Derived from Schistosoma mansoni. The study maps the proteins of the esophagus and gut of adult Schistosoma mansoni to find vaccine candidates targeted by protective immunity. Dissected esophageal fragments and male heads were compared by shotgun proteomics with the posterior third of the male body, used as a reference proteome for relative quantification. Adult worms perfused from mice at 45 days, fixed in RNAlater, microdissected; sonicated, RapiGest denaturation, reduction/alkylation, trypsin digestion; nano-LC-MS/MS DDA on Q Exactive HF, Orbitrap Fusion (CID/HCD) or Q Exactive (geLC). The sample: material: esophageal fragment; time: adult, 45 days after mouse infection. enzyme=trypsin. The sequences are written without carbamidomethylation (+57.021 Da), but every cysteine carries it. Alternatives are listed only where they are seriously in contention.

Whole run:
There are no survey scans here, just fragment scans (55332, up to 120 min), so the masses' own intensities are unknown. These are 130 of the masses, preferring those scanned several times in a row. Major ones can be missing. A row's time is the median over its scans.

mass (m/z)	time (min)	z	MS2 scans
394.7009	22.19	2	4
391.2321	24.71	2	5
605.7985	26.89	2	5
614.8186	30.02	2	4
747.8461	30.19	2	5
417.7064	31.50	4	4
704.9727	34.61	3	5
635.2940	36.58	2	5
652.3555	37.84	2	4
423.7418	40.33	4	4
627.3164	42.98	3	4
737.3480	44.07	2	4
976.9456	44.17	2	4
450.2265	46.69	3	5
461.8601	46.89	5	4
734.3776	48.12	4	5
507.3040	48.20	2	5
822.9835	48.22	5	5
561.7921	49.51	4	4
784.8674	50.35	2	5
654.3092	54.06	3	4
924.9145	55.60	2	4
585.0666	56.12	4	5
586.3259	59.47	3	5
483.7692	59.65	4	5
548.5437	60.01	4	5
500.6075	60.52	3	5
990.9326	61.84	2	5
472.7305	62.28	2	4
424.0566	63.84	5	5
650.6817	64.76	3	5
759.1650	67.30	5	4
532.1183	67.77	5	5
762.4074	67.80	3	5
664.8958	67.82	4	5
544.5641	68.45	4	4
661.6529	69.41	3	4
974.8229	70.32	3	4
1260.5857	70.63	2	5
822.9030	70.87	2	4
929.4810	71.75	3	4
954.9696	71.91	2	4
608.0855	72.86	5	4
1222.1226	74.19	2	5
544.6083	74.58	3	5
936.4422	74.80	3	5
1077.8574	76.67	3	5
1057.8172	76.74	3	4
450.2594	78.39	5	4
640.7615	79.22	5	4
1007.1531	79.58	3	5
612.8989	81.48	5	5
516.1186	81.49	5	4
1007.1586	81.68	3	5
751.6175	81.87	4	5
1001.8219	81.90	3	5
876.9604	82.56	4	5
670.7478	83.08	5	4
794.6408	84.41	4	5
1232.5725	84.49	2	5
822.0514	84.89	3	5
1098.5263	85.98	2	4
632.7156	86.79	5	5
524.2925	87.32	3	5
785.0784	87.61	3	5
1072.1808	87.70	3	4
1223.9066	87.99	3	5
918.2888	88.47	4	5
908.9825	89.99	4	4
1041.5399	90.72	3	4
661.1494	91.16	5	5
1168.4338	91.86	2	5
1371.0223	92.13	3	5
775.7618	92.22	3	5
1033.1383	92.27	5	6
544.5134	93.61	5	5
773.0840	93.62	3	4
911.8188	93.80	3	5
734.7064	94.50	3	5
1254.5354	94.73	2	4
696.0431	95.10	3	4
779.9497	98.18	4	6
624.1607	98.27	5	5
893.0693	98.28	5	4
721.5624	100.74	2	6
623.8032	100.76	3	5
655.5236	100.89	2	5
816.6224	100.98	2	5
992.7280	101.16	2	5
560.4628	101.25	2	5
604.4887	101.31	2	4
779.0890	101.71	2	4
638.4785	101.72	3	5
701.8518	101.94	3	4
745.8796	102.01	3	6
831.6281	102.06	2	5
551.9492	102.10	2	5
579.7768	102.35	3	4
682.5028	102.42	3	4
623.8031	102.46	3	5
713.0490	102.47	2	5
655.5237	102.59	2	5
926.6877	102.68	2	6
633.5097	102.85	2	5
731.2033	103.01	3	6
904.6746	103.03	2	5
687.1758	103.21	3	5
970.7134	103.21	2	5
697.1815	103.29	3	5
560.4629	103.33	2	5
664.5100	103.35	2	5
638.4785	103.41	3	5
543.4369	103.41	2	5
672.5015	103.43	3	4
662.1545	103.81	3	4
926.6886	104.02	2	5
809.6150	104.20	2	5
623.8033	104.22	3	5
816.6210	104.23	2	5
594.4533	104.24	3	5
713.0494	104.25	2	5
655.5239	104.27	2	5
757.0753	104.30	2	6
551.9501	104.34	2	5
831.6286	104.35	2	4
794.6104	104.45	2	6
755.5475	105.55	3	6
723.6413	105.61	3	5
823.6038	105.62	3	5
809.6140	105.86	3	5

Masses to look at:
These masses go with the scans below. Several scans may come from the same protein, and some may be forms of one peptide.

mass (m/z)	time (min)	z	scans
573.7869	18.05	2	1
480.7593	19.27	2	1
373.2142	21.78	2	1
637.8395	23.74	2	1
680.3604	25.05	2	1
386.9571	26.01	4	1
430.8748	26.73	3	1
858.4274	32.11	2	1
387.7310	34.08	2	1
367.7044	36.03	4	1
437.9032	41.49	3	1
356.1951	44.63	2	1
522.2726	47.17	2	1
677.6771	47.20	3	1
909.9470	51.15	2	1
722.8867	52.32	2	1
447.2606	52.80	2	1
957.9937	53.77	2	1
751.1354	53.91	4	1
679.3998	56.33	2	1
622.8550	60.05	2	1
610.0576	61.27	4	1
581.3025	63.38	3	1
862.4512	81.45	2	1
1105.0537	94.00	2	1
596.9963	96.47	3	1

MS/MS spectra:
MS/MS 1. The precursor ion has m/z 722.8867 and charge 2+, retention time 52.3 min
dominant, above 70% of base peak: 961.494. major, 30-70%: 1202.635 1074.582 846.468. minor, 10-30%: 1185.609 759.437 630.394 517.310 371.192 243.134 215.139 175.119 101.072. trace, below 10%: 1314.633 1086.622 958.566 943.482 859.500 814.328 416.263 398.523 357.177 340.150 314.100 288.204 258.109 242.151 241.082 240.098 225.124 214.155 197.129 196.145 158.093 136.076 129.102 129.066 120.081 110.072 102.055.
Assignment: IEQLDSELTQLR (0.99)
Fragment ions: [(175.119, "y1 +R"), (288.204, "y2 +L"), (416.263, "y3 +Q"), (517.310, "y4 +T"), (630.394, "y5 +L"), (759.437, "y6 +E"), (846.468, "y7 +S"), (961.494, "y8 +D"), (1074.582, "y9 +L"), (1202.635, "y10 +Q"), (243.134, "b2 +IE"), (371.192, "b3 +Q"), (158.093, "y1-NH3"), (943.482, "y8-H2O"), (1185.609, "y10-NH3"), (225.124, "b2-H2O"), (215.139, "a2"), (214.155, "int. QL-CO"), (240.098, "int. EQ-H2O"), (242.151, "int. QL"), (258.109, "int. EQ"), (357.177, "int. QLD"), (101.072, "Q immonium"), (102.055, "E immonium")]

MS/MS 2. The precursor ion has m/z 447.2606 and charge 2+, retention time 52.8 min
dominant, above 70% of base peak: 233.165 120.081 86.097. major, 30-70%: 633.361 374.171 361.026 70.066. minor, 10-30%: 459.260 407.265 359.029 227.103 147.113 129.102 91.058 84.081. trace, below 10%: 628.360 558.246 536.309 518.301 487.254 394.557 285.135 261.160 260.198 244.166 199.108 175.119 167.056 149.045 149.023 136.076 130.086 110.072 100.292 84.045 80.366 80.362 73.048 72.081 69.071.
Assignment: FIPEFIK (0.99)
Fragment ions: [(147.113, "y1 +K"), (260.198, "y2 +I"), (407.265, "y3 +F"), (536.309, "y4 +E"), (633.361, "y5 +P"), (261.160, "b2 +FI"), (487.254, "b4 +PE"), (129.102, "y1-H2O"), (130.086, "y1-NH3"), (518.301, "y4-H2O"), (233.165, "a2"), (459.260, "a4"), (199.108, "int. PE-CO"), (227.103, "int. PE"), (374.171, "int. PEF"), (70.066, "P immonium"), (84.045, "E-H2O immonium"), (84.081, "K-NH3 immonium"), (86.097, "L/I immonium"), (120.081, "F immonium")]

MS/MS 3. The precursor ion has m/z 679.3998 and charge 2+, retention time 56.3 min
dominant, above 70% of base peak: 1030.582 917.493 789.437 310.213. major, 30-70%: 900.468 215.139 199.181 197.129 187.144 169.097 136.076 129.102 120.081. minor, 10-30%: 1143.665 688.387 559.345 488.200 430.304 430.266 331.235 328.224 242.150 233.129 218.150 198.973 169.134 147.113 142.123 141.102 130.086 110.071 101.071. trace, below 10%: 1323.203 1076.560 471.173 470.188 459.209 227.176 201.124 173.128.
Assignment: LTLIQTEEVLAK (0.99)
Fragment ions: [(147.113, "y1 +K"), (218.150, "y2 +A"), (331.235, "y3 +L"), (430.304, "y4 +V"), (559.345, "y5 +E"), (688.387, "y6 +E"), (789.437, "y7 +T"), (917.493, "y8 +Q"), (1030.582, "y9 +I"), (1143.665, "y10 +L"), (215.139, "b2 +LT"), (328.224, "b3 +L"), (129.102, "y1-H2O"), (130.086, "y1-NH3"), (201.124, "y2-NH3"), (900.468, "y8-NH3"), (197.129, "b2-H2O"), (310.213, "b3-H2O"), (187.144, "a2"), (199.181, "int. LI-CO"), (227.176, "int. LI"), (242.150, "int. IQ"), (459.209, "int. TEEV"), (488.200, "int. QTEE"), (101.071, "Q immonium")]

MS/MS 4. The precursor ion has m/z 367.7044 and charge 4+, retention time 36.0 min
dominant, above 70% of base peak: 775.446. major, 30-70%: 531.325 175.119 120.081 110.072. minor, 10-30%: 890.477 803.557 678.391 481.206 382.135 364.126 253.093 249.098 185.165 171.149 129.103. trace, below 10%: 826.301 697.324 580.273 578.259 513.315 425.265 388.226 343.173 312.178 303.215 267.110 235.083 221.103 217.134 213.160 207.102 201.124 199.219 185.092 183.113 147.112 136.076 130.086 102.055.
Assignment: IVVEHDPFEVKR (0.99)
Fragment ions: [(175.119, "y1 +R"), (303.215, "y2 +K"), (531.325, "y4 +EV"), (678.391, "y5 +F"), (775.446, "y6 +P"), (388.226, "y6++"), (890.477, "y7 +D"), (213.160, "b2 +IV"), (513.315, "y4-H2O"), (185.165, "a2"), (249.098, "int. EH-H2O"), (253.093, "int. HD"), (267.110, "int. EH"), (364.126, "int. EHD-H2O"), (382.135, "int. EHD"), (481.206, "int. VEHD"), (102.055, "E immonium"), (110.072, "H immonium"), (120.081, "F immonium")]

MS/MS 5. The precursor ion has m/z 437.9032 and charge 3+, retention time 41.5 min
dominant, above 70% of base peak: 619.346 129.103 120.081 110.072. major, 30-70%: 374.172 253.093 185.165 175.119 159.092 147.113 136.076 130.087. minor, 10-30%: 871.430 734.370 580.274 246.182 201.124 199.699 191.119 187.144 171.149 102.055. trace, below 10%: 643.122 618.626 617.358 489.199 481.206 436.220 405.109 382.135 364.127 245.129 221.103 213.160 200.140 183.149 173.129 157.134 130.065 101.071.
Compared with scan 4, the neutral mass is about 156.10 Da lighter. Recurring here: scan 4's b2. Shifted by that mass: scan 4's y2 to 147.113 (y1 here), y6 to 619.346 (y5 here), y7 to 734.370 (y6 here).
Assignment: IVVEHDPFEVK (0.99)
Fragment ions: [(147.113, "y1 +K"), (246.182, "y2 +V"), (619.346, "y5 +PFE"), (734.370, "y6 +D"), (871.430, "y7 +H"), (436.220, "y7++"), (213.160, "b2 +IV"), (129.103, "y1-H2O"), (130.087, "y1-NH3"), (185.165, "a2"), (245.129, "int. PF"), (253.093, "int. HD"), (364.127, "int. EHD-H2O"), (374.172, "int. PFE"), (382.135, "int. EHD"), (481.206, "int. VEHD"), (489.199, "int. DPFE"), (102.055, "E immonium"), (110.072, "H immonium"), (120.081, "F immonium")]

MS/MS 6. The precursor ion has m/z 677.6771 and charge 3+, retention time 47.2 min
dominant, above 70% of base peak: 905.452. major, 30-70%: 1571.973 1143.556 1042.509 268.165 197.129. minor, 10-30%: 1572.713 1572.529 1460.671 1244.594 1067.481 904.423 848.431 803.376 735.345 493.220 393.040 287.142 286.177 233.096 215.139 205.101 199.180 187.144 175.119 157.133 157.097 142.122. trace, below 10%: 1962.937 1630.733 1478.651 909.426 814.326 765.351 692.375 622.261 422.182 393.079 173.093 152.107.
Assignment: LTALTADTTTHGLLEACSR (0.99)
Fragment ions: [(175.119, "y1 +R"), (422.182, "y3 +CS"), (493.220, "y4 +A"), (622.261, "y5 +E"), (735.345, "y6 +L"), (848.431, "y7 +L"), (905.452, "y8 +G"), (1042.509, "y9 +H"), (1143.556, "y10 +T"), (1244.594, "y11 +T"), (1460.671, "y13 +DT"), (215.139, "b2 +LT"), (286.177, "b3 +A"), (197.129, "b2-H2O"), (268.165, "b3-H2O"), (187.144, "a2"), (173.093, "int. TA")]

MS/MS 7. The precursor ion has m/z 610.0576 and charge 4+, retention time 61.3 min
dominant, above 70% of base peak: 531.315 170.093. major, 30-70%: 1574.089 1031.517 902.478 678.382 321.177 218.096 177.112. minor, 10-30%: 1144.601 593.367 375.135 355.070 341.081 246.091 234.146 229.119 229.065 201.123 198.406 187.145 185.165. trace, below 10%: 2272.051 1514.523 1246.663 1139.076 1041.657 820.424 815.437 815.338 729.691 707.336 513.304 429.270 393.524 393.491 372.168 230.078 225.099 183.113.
Assignment: NMEVIKDNFTTIESHFPISSK (0.99)
Fragment ions: [(234.146, "y2 +SK"), (321.177, "y3 +S"), (531.315, "y5 +PI"), (678.382, "y6 +F"), (815.437, "y7 +H"), (902.478, "y8 +S"), (1031.517, "y9 +E"), (1144.601, "y10 +I"), (246.091, "b2 +NM"), (375.135, "b3 +E"), (513.304, "y5-H2O"), (229.065, "b2-NH3"), (218.096, "a2"), (183.113, "int. IS-H2O"), (201.123, "int. IS"), (225.099, "int. SH"), (229.119, "int. EV"), (230.078, "int. DN"), (372.168, "int. SHF")]

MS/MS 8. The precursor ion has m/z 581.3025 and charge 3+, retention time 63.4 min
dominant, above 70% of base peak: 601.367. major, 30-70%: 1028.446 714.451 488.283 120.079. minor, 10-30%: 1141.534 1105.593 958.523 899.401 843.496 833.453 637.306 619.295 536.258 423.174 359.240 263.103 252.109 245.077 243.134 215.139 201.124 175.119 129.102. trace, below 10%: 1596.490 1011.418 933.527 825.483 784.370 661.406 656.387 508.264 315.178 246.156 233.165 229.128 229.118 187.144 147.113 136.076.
Assignment: HNGNLTFDEIIEIAR (0.99)
Fragment ions: [(175.119, "y1 +R"), (246.156, "y2 +A"), (359.240, "y3 +I"), (488.283, "y4 +E"), (601.367, "y5 +I"), (714.451, "y6 +I"), (843.496, "y7 +E"), (958.523, "y8 +D"), (1105.593, "y9 +F"), (252.109, "b2 +HN"), (423.174, "b4 +GN"), (536.258, "b5 +L"), (637.306, "b6 +T"), (784.370, "b7 +F"), (899.401, "b8 +D"), (1028.446, "b9 +E"), (1141.534, "b10 +I"), (229.128, "y2-NH3"), (825.483, "y7-H2O"), (619.295, "b6-H2O"), (1011.418, "b9-NH3"), (508.264, "a5"), (187.144, "int. LT-CO"), (215.139, "int. LT"), (243.134, "int. EI"), (245.077, "int. DE"), (263.103, "int. FD"), (120.079, "F immonium")]

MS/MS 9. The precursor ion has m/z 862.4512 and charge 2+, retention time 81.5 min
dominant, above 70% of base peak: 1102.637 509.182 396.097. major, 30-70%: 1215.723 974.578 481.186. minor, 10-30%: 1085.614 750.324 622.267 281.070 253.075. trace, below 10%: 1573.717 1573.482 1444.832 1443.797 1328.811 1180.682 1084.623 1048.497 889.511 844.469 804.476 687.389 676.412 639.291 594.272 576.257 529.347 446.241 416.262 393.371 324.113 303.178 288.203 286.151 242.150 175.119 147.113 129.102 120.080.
Assignment: no confident match

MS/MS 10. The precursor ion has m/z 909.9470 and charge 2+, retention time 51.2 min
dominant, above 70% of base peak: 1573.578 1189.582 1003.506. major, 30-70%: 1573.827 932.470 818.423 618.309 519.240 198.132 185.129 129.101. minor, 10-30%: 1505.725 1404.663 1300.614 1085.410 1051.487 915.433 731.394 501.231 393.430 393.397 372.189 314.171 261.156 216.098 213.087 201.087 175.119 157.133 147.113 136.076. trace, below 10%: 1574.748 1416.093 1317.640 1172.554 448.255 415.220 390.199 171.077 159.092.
Assignment: LAETSQWANSLVEENK (0.99)
Fragment ions: [(147.113, "y1 +K"), (261.156, "y2 +N"), (390.199, "y3 +E"), (519.240, "y4 +E"), (618.309, "y5 +V"), (731.394, "y6 +L"), (818.423, "y7 +S"), (932.470, "y8 +N"), (1003.506, "y9 +A"), (1189.582, "y10 +W"), (1317.640, "y11 +Q"), (1505.725, "y13 +TS"), (185.129, "b2 +LA"), (314.171, "b3 +E"), (415.220, "b4 +T"), (129.101, "y1-H2O"), (372.189, "y3-H2O"), (501.231, "y4-H2O"), (1172.554, "y10-NH3"), (1300.614, "y11-NH3"), (157.133, "a2"), (201.087, "int. AE"), (216.098, "int. SQ"), (159.092, "W immonium")]

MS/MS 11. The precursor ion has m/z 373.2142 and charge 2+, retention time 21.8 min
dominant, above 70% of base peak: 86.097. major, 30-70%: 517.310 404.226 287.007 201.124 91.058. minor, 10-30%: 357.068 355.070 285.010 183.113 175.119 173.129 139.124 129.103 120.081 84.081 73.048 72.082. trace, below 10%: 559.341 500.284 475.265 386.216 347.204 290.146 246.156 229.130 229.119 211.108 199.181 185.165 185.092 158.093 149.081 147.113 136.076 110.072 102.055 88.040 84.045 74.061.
Assignment: EVLGTAR (0.99)
Fragment ions: [(175.119, "y1 +R"), (246.156, "y2 +A"), (347.204, "y3 +T"), (404.226, "y4 +G"), (517.310, "y5 +L"), (229.119, "b2 +EV"), (158.093, "y1-NH3"), (229.130, "y2-NH3"), (386.216, "y4-H2O"), (500.284, "y5-NH3"), (211.108, "b2-H2O"), (102.055, "a1"), (201.124, "a2"), (72.082, "V immonium"), (74.061, "T immonium"), (84.045, "E-H2O immonium"), (86.097, "L/I immonium")]

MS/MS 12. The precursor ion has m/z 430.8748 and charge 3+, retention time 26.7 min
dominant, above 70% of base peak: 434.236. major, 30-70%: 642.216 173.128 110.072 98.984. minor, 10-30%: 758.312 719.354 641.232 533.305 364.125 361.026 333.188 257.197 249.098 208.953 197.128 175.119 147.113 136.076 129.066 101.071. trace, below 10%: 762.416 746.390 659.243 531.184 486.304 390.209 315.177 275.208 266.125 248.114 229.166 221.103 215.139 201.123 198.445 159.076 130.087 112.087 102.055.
Assignment: QHDYDVVTGTR (0.99)
Fragment ions: [(175.119, "y1 +R"), (333.188, "y3 +GT"), (434.236, "y4 +T"), (533.305, "y5 +V"), (266.125, "b2 +QH"), (659.243, "b5 +DYD"), (758.312, "b6 +V"), (315.177, "y3-H2O"), (248.114, "b2-H2O"), (249.098, "b2-NH3"), (364.125, "b3-NH3"), (641.232, "b5-H2O"), (642.216, "b5-NH3"), (101.071, "a1"), (159.076, "int. TG"), (173.128, "int. VT-CO"), (201.123, "int. VT"), (531.184, "int. HDYD"), (110.072, "H immonium"), (112.087, "R-NH3 immonium"), (136.076, "Y immonium")]

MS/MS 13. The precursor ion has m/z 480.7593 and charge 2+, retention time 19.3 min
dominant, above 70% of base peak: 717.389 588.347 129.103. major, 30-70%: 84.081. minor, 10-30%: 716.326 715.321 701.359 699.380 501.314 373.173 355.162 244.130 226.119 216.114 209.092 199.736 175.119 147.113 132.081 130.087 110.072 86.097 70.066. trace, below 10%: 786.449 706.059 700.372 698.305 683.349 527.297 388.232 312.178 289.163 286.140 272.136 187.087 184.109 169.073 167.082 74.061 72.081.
Assignment: DKESLVNR (0.99)
Fragment ions: [(175.119, "y1 +R"), (289.163, "y2 +N"), (388.232, "y3 +V"), (501.314, "y4 +L"), (588.347, "y5 +S"), (717.389, "y6 +E"), (244.130, "b2 +DK"), (373.173, "b3 +E"), (272.136, "y2-NH3"), (699.380, "y6-H2O"), (226.119, "b2-H2O"), (355.162, "b3-H2O"), (72.081, "V immonium"), (84.081, "K-NH3 immonium"), (86.097, "L/I immonium")]

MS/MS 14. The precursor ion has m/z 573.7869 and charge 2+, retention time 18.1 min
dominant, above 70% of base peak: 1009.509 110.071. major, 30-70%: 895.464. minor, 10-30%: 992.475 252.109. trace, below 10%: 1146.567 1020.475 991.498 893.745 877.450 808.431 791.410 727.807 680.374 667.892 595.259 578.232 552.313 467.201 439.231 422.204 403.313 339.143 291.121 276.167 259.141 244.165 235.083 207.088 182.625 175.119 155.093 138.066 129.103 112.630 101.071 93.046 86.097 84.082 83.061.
Assignment: HNSQQIYTR (0.99)
Fragment ions: [(175.119, "y1 +R"), (276.167, "y2 +T"), (439.231, "y3 +Y"), (552.313, "y4 +I"), (680.374, "y5 +Q"), (808.431, "y6 +Q"), (895.464, "y7 +S"), (1009.509, "y8 +N"), (252.109, "b2 +HN"), (339.143, "b3 +S"), (467.201, "b4 +Q"), (595.259, "b5 +Q"), (259.141, "y2-NH3"), (422.204, "y3-NH3"), (791.410, "y6-NH3"), (877.450, "y7-H2O"), (991.498, "y8-H2O"), (992.475, "y8-NH3"), (235.083, "b2-NH3"), (578.232, "b5-NH3"), (1146.567, "precursor"), (86.097, "L/I immonium"), (101.071, "Q immonium"), (110.071, "H immonium")]

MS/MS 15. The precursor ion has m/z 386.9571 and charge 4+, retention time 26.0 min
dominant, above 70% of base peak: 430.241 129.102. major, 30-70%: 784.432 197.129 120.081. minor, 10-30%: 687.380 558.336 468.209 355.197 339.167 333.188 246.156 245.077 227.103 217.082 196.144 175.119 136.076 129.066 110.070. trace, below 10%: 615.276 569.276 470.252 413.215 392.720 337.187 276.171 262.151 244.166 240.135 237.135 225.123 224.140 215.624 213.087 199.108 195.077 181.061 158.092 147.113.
Assignment: QIDEFKPEKPASR (0.99)
Fragment ions: [(175.119, "y1 +R"), (262.151, "y2 +S"), (333.188, "y3 +A"), (430.241, "y4 +P"), (215.624, "y4++"), (558.336, "y5 +K"), (687.380, "y6 +E"), (784.432, "y7 +P"), (392.720, "y7++"), (158.092, "y1-NH3"), (413.215, "y4-NH3"), (224.140, "b2-H2O"), (225.123, "b2-NH3"), (339.167, "b3-H2O"), (468.209, "b4-H2O"), (615.276, "b5-H2O"), (199.108, "int. PE-CO"), (217.082, "int. DE-CO"), (227.103, "int. PE"), (245.077, "int. DE"), (276.171, "int. FK"), (337.187, "int. KPE-H2O"), (355.197, "int. KPE"), (120.081, "F immonium")]

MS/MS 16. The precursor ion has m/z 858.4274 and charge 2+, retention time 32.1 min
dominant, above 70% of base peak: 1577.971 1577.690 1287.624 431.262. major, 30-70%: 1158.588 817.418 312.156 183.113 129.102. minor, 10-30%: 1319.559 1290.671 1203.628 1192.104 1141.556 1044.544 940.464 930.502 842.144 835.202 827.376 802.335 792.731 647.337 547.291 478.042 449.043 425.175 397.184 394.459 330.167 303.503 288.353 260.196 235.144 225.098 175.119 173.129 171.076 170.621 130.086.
Assignment: LSEVENNLNAAEKER (0.90)
Fragment ions: [(175.119, "y1 +R"), (817.418, "y7"), (930.502, "y8 +L"), (1044.544, "y9 +N"), (1158.588, "y10 +N"), (1287.624, "y11 +E"), (330.167, "b3 +LSE"), (1141.556, "y10-NH3"), (183.113, "b2-H2O"), (312.156, "b3-H2O"), (173.129, "a2")]

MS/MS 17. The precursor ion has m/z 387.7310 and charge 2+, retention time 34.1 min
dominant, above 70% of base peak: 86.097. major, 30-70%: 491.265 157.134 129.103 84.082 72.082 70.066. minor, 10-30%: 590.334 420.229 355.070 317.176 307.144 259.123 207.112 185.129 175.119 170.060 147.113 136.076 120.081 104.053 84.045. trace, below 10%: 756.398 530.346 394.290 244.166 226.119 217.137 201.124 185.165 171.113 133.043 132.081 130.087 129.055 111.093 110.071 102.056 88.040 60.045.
Assignment: ALVALCK (0.99)
Fragment ions: [(147.113, "y1 +K"), (307.144, "y2 +C"), (420.229, "y3 +L"), (491.265, "y4 +A"), (590.334, "y5 +V"), (185.129, "b2 +AL"), (129.103, "y1-H2O"), (130.087, "y1-NH3"), (157.134, "a2"), (171.113, "int. VA"), (72.082, "V immonium"), (84.082, "K-NH3 immonium"), (86.097, "L/I immonium"), (133.043, "C(cam) immonium")]

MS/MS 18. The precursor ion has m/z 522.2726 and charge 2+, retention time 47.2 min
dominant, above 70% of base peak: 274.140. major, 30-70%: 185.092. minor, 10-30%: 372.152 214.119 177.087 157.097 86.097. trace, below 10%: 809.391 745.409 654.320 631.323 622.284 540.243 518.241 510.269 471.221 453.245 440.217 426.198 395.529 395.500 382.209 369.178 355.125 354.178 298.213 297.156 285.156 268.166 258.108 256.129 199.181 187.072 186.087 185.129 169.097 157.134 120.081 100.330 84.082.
Assignment: VNAGEISVPSA (0.99)
Fragment ions: [(177.087, "y2 +SA"), (274.140, "y3 +P"), (214.119, "b2 +VN"), (285.156, "b3 +A"), (471.221, "b5 +GE"), (256.129, "y3-H2O"), (157.097, "int. PS-CO"), (185.092, "int. PS"), (186.087, "int. NA"), (187.072, "int. GE"), (258.108, "int. AGE"), (372.152, "int. NAGE"), (86.097, "L/I immonium")]

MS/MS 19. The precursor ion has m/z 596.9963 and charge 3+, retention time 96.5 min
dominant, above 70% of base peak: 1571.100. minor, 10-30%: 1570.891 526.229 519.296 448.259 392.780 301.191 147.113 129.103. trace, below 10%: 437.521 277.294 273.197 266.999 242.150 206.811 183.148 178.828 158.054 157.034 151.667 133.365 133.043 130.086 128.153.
Assignment: unidentified

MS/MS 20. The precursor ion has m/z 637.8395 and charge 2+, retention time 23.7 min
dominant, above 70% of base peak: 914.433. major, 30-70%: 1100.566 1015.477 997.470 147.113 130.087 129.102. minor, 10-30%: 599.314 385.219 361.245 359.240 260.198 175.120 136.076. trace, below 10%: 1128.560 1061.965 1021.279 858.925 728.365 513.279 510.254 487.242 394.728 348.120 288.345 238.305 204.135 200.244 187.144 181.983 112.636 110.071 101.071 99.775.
Assignment: RLDQTNADTLK (0.99)
Fragment ions: [(147.113, "y1 +K"), (260.198, "y2 +L"), (361.245, "y3 +T"), (385.219, "b3 +RLD"), (513.279, "b4 +Q"), (728.365, "b6 +TN"), (914.433, "b8 +AD"), (1015.477, "b9 +T"), (1128.560, "b10 +L"), (129.102, "y1-H2O"), (130.087, "y1-NH3"), (1100.566, "y10-H2O"), (997.470, "b9-H2O"), (101.071, "Q immonium")]

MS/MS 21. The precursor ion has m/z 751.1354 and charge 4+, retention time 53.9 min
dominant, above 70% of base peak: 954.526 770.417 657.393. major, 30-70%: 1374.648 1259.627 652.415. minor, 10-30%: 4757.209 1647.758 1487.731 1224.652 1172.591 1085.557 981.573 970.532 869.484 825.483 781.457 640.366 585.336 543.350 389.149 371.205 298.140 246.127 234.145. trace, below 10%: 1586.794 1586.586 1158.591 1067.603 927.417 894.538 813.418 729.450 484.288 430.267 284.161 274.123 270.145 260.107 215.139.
Assignment: KLSTINPAELSTVCLDSSDTVGQTLHSK (0.99)
Fragment ions: [(234.145, "y2 +SK"), (371.205, "y3 +H"), (484.288, "y4 +L"), (585.336, "y5 +T"), (770.417, "y7 +GQ"), (869.484, "y8 +V"), (970.532, "y9 +T"), (1085.557, "y10 +D"), (1172.591, "y11 +S"), (1259.627, "y12 +S"), (1374.648, "y13 +D"), (1487.731, "y14 +L"), (1647.758, "y15 +C"), (430.267, "b4"), (543.350, "b5 +I"), (657.393, "b6 +N"), (825.483, "b8 +PA"), (954.526, "b9 +E"), (1067.603, "b10 +L"), (640.366, "b6-NH3"), (215.139, "int. TI"), (246.127, "int. CL-CO"), (260.107, "int. VC"), (274.123, "int. CL"), (298.140, "int. PAE"), (389.149, "int. CLD")]
Another precursor seems to contribute: IYNESIEPPILGR (2+), giving y6 652.415, y7 781.457, y8 894.538, y9 981.573, y11 1224.652

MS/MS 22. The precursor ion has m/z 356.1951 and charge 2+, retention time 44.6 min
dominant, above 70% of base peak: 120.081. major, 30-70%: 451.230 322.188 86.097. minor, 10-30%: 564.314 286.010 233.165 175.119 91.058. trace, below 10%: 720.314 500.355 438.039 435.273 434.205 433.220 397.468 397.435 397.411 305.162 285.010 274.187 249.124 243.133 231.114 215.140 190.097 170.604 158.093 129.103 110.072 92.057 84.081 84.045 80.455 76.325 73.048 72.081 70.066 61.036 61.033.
Assignment: no peptide assigned

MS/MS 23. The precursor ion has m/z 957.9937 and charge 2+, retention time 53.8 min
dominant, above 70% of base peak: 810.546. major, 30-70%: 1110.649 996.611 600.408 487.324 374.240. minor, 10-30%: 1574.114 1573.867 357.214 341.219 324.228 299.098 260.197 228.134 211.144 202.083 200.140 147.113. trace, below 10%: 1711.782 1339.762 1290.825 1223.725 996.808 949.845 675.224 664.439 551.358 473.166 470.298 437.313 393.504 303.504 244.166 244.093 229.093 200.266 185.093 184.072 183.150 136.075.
Assignment: SSSNNSDLNGEPIIINIK (0.99)
Fragment ions: [(147.113, "y1 +K"), (260.197, "y2 +I"), (374.240, "y3 +N"), (487.324, "y4 +I"), (600.408, "y5 +I"), (810.546, "y7 +PI"), (996.611, "y9 +GE"), (1110.649, "y10 +N"), (357.214, "y3-NH3"), (470.298, "y4-NH3"), (244.093, "b3-H2O"), (473.166, "b5-NH3"), (675.224, "b7-NH3"), (183.150, "int. PI-CO"), (184.072, "int. SN-H2O"), (200.140, "int. LN-CO"), (202.083, "int. SN"), (211.144, "int. PI"), (228.134, "int. LN"), (229.093, "int. NN"), (324.228, "int. PII"), (341.219, "int. IIN"), (437.313, "int. PIII"), (551.358, "int. PIIIN"), (664.439, "int. PIIINI")]

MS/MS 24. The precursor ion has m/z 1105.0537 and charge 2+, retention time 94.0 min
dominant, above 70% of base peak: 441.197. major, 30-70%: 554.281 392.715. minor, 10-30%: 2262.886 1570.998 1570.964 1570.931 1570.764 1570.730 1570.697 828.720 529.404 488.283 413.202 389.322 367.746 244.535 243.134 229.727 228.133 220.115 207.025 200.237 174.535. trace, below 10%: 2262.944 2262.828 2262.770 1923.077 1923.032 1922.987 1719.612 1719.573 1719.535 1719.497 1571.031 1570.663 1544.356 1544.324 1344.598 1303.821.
Assignment: [Gln->pyro-Glu]-QSEIISSLEYQFAELNVQK (0.60); none of these (0.40)
Fragment ions: [(488.283, "y4"), (441.197, "b4"), (554.281, "b5 +I"), (413.202, "a4")]

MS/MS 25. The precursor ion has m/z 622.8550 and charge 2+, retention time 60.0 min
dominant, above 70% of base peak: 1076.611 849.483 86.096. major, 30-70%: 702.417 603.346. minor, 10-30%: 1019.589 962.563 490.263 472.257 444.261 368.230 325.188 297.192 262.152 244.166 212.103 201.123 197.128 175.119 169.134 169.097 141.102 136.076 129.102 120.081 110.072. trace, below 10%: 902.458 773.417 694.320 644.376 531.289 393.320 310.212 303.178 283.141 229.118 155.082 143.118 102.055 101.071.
Assignment: APGGLFVIVESR (0.99)
Fragment ions: [(175.119, "y1 +R"), (262.152, "y2 +S"), (490.263, "y4 +VE"), (603.346, "y5 +I"), (702.417, "y6 +V"), (849.483, "y7 +F"), (962.563, "y8 +L"), (1019.589, "y9 +G"), (1076.611, "y10 +G"), (169.097, "b2 +AP"), (283.141, "b4 +GG"), (472.257, "y4-H2O"), (141.102, "a2"), (155.082, "int. PG"), (201.123, "int. VE-CO"), (212.103, "int. PGG"), (229.118, "int. VE"), (325.188, "int. PGGL"), (86.096, "L/I immonium"), (102.055, "E immonium"), (120.081, "F immonium")]

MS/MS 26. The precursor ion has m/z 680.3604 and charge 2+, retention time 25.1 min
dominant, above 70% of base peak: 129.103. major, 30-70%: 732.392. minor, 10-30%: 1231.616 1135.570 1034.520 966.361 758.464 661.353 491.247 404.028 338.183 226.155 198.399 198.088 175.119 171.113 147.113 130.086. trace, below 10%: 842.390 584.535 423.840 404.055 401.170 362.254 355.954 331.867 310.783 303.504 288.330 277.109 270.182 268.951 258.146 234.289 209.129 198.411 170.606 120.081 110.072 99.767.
Assignment: KPTDSVAGLNTEK (0.99)
Fragment ions: [(147.113, "y1 +K"), (491.247, "y4 +NTE"), (661.353, "y6 +GL"), (732.392, "y7 +A"), (1231.616, "y12"), (226.155, "b2 +KP"), (129.103, "y1-H2O"), (130.086, "y1-NH3"), (258.146, "y2-H2O"), (209.129, "b2-NH3"), (401.170, "int. PTDS")]

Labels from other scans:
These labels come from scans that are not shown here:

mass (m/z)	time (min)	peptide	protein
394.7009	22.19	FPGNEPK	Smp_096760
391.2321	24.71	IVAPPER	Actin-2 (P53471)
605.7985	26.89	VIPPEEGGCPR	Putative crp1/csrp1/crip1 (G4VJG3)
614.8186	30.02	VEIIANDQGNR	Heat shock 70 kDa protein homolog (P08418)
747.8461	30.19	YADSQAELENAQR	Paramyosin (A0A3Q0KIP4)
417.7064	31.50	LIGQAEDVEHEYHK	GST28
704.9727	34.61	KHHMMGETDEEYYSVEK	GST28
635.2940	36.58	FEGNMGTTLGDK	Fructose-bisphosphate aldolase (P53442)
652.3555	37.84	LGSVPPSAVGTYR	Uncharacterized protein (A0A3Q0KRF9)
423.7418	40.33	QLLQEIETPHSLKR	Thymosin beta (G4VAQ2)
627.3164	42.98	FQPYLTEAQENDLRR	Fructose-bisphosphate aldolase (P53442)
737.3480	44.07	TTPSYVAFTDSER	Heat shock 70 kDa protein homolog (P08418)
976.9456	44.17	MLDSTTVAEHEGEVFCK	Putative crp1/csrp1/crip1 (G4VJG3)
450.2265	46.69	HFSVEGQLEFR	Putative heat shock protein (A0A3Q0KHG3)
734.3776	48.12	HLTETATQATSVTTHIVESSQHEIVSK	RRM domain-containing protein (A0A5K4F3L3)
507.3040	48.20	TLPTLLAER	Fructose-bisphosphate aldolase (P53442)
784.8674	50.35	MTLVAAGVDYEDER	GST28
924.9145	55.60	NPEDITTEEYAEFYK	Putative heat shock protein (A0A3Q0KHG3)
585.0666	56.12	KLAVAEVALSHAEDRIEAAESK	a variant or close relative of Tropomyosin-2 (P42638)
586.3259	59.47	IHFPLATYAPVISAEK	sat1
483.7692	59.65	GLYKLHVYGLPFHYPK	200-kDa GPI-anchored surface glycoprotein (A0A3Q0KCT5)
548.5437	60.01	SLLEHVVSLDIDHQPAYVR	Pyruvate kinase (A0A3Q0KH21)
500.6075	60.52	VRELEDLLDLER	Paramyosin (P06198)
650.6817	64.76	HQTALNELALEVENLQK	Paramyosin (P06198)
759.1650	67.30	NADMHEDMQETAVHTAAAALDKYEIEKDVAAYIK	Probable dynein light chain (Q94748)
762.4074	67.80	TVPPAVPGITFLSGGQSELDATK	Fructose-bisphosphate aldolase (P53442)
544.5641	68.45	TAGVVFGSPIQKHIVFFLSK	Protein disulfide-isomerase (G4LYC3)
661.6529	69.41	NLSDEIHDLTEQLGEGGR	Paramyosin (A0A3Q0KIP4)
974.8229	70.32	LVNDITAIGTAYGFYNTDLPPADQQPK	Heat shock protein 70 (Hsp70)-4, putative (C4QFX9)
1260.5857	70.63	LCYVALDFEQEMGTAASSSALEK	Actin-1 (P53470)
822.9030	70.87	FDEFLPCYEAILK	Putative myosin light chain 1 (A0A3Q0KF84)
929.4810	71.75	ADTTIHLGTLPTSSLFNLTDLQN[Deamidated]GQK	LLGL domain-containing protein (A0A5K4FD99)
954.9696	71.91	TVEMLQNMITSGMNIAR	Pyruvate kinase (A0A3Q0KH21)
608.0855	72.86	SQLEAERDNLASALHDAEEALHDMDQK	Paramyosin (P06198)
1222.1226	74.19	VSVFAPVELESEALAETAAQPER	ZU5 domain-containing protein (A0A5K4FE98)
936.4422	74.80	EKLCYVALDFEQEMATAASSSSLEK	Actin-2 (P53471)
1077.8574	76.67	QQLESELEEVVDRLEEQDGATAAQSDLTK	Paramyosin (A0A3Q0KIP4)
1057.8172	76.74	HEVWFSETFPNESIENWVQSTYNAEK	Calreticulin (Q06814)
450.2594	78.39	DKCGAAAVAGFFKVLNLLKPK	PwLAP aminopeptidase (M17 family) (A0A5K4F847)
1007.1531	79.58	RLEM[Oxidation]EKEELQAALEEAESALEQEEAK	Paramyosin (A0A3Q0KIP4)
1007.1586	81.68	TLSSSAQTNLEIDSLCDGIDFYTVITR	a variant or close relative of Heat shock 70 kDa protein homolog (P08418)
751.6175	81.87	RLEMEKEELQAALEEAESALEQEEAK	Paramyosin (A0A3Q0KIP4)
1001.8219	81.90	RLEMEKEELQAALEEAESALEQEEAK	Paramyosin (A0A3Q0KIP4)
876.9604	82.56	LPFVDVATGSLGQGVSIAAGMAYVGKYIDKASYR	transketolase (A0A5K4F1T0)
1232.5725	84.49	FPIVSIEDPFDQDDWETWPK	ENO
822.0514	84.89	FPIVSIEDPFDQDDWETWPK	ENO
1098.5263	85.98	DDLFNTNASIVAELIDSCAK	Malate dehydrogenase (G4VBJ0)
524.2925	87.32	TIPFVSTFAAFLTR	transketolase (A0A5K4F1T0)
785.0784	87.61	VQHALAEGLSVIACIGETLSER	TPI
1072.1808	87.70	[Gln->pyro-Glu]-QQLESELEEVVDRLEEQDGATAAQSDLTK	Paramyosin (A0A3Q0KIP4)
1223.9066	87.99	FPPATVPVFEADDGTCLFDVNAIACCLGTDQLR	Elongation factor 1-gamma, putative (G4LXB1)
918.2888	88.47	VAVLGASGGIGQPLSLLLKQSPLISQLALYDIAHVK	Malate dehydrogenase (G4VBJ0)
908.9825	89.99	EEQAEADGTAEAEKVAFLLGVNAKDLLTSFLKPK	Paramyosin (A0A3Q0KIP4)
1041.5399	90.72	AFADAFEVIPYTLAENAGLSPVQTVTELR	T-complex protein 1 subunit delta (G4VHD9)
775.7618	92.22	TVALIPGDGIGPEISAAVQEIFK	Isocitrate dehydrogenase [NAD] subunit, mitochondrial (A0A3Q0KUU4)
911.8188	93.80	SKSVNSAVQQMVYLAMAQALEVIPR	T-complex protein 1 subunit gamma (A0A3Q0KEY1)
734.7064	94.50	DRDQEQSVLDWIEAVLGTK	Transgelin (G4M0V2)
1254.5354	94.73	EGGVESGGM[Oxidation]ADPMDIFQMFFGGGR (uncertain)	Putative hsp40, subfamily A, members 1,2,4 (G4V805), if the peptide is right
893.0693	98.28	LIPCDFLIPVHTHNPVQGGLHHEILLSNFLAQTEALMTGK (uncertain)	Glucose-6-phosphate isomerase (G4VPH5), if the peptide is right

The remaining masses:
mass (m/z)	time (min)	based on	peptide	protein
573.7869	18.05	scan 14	HNSQQIYTR	40S ribosomal protein S25 (A0A5K4EZD9)
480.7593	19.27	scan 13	DKESLVNR	Putative dynactin subunit (A0A3Q0KGS9)
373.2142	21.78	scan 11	EVLGTAR	Large ribosomal subunit protein uL11 (G4V9G5)
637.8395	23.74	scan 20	RLDQTNADTLK	Centromere protein F (A0A3Q0KEB6)
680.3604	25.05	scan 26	KPTDSVAGLNTEK	Centromere protein F (A0A3Q0KEB6)
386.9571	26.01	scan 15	QIDEFKPEKPASR	Putative dynactin subunit (A0A3Q0KGS9)
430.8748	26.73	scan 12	QHDYDVVTGTR	DPM
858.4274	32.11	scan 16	LSEVENNLNAAEKER	Centromere protein F (A0A3Q0KEB6)
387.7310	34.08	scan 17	ALVALCK	Heat shock protein 70 (Hsp70)-interacting protein, putative (A0A5K4EZ23)
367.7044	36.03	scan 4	IVVEHDPFEVKR	Cytochrome-c oxidase (G4VST4)
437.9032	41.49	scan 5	IVVEHDPFEVK	Cytochrome-c oxidase (G4VST4)
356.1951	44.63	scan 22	not assigned	-
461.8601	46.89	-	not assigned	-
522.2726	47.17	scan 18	VNAGEISVPSA	Large ribosomal subunit protein uL11 (G4V9G5)
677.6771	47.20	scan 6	LTALTADTTTHGLLEACSR	Putative dynactin subunit (A0A3Q0KGS9)
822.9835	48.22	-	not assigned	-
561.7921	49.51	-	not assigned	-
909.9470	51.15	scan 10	LAETSQWANSLVEENK	Centromere protein F (A0A3Q0KEB6)
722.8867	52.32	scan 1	IEQLDSELTQLR	Centromere protein F (A0A3Q0KEB6)
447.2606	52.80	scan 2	FIPEFIK	DPM
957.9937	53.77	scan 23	SSSNNSDLNGEPIIINIK	Centromere protein F (A0A3Q0KEB6)
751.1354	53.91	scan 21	KLSTINPAELSTVCLDSSDTVGQTLHSK	Putative dynactin subunit (A0A3Q0KGS9)
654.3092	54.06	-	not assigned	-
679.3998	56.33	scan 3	LTLIQTEEVLAK	Centromere protein F (A0A3Q0KEB6)
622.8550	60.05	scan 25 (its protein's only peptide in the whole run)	APGGLFVIVESR	Translational activator of cytochrome c oxidase 1 (G4LV96) (rests on one peptide)
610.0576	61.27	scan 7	NMEVIKDNFTTIESHFPISSK	Putative dynactin subunit (A0A3Q0KGS9)
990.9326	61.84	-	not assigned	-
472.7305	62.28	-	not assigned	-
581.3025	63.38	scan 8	HNGNLTFDEIIEIAR	Large ribosomal subunit protein uL11 (G4V9G5)
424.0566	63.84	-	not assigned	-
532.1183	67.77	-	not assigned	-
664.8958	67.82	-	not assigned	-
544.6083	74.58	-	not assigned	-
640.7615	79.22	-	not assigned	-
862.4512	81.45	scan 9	not assigned	-
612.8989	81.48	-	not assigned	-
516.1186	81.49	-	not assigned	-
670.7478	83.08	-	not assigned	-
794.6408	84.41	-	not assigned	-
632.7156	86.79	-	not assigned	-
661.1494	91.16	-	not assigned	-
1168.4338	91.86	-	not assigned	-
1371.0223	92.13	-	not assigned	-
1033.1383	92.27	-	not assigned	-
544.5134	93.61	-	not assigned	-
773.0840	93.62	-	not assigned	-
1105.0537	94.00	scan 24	[Gln->pyro-Glu]-QSEIISSLEYQFAELNVQK (uncertain)	Centromere protein F (A0A3Q0KEB6), if the peptide is right
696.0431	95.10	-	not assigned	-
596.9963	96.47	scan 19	not assigned	-
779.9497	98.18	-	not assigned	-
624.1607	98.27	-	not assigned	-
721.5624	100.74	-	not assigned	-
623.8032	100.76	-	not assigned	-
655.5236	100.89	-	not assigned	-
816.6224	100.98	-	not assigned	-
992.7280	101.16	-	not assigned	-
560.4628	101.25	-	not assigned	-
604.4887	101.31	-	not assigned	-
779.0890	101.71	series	likely a PEG-type polymer or detergent, one of a series with steps of C2H4O	-
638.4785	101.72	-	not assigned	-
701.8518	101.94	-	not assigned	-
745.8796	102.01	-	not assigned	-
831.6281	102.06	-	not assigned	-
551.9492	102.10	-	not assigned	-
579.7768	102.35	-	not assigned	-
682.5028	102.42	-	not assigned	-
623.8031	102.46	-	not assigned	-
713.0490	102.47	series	likely a PEG-type polymer or detergent, one of a series with steps of C2H4O	-
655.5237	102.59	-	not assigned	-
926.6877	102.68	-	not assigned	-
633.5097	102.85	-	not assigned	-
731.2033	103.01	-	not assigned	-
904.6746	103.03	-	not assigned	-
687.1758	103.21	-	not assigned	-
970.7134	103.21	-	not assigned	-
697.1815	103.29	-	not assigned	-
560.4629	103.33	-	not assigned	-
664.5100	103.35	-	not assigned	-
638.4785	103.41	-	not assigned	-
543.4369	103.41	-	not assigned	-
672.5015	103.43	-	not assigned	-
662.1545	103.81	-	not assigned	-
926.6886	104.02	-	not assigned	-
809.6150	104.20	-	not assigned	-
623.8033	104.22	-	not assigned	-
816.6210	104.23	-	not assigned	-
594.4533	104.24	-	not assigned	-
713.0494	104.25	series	likely a PEG-type polymer or detergent, one of a series with steps of C2H4O	-
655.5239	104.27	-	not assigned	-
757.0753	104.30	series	likely a PEG-type polymer or detergent, one of a series with steps of C2H4O	-
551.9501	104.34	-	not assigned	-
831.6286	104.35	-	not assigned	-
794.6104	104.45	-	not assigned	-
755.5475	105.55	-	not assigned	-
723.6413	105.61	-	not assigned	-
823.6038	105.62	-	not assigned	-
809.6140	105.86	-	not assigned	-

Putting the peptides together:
- Scans 1, 3, 10, 16, 20, 23 and 26: 7 peptides of Centromere protein F (A0A3Q0KEB6). These scans cover residues 278-293, 347-357, 423-434, 598-615, 649-663, 682-693 and 763-775 of its 784 residues. Scan 24 may belong here too.
- Scans 2 and 12: 2 peptides of Dolichol-phosphate mannosyltransferase subunit 1 (DPM, Q9GYZ1). These scans cover residues 104-110 and 114-124 of its 237 residues.
- Scans 4 and 5: 2 peptides of Cytochrome-c oxidase (G4VST4). These scans cover residues 64-75 of its 143 residues.
- Scans 6, 7, 13, 15 and 21: 5 peptides of Putative dynactin subunit (A0A3Q0KGS9). These scans cover residues 96-103, 148-175, 179-191, 240-258 and 376-396 of its 396 residues.
- Scans 8, 11 and 18: 3 peptides of Large ribosomal subunit protein uL11 (G4V9G5). These scans cover residues 100-114, 131-137 and 155-165 of its 165 residues.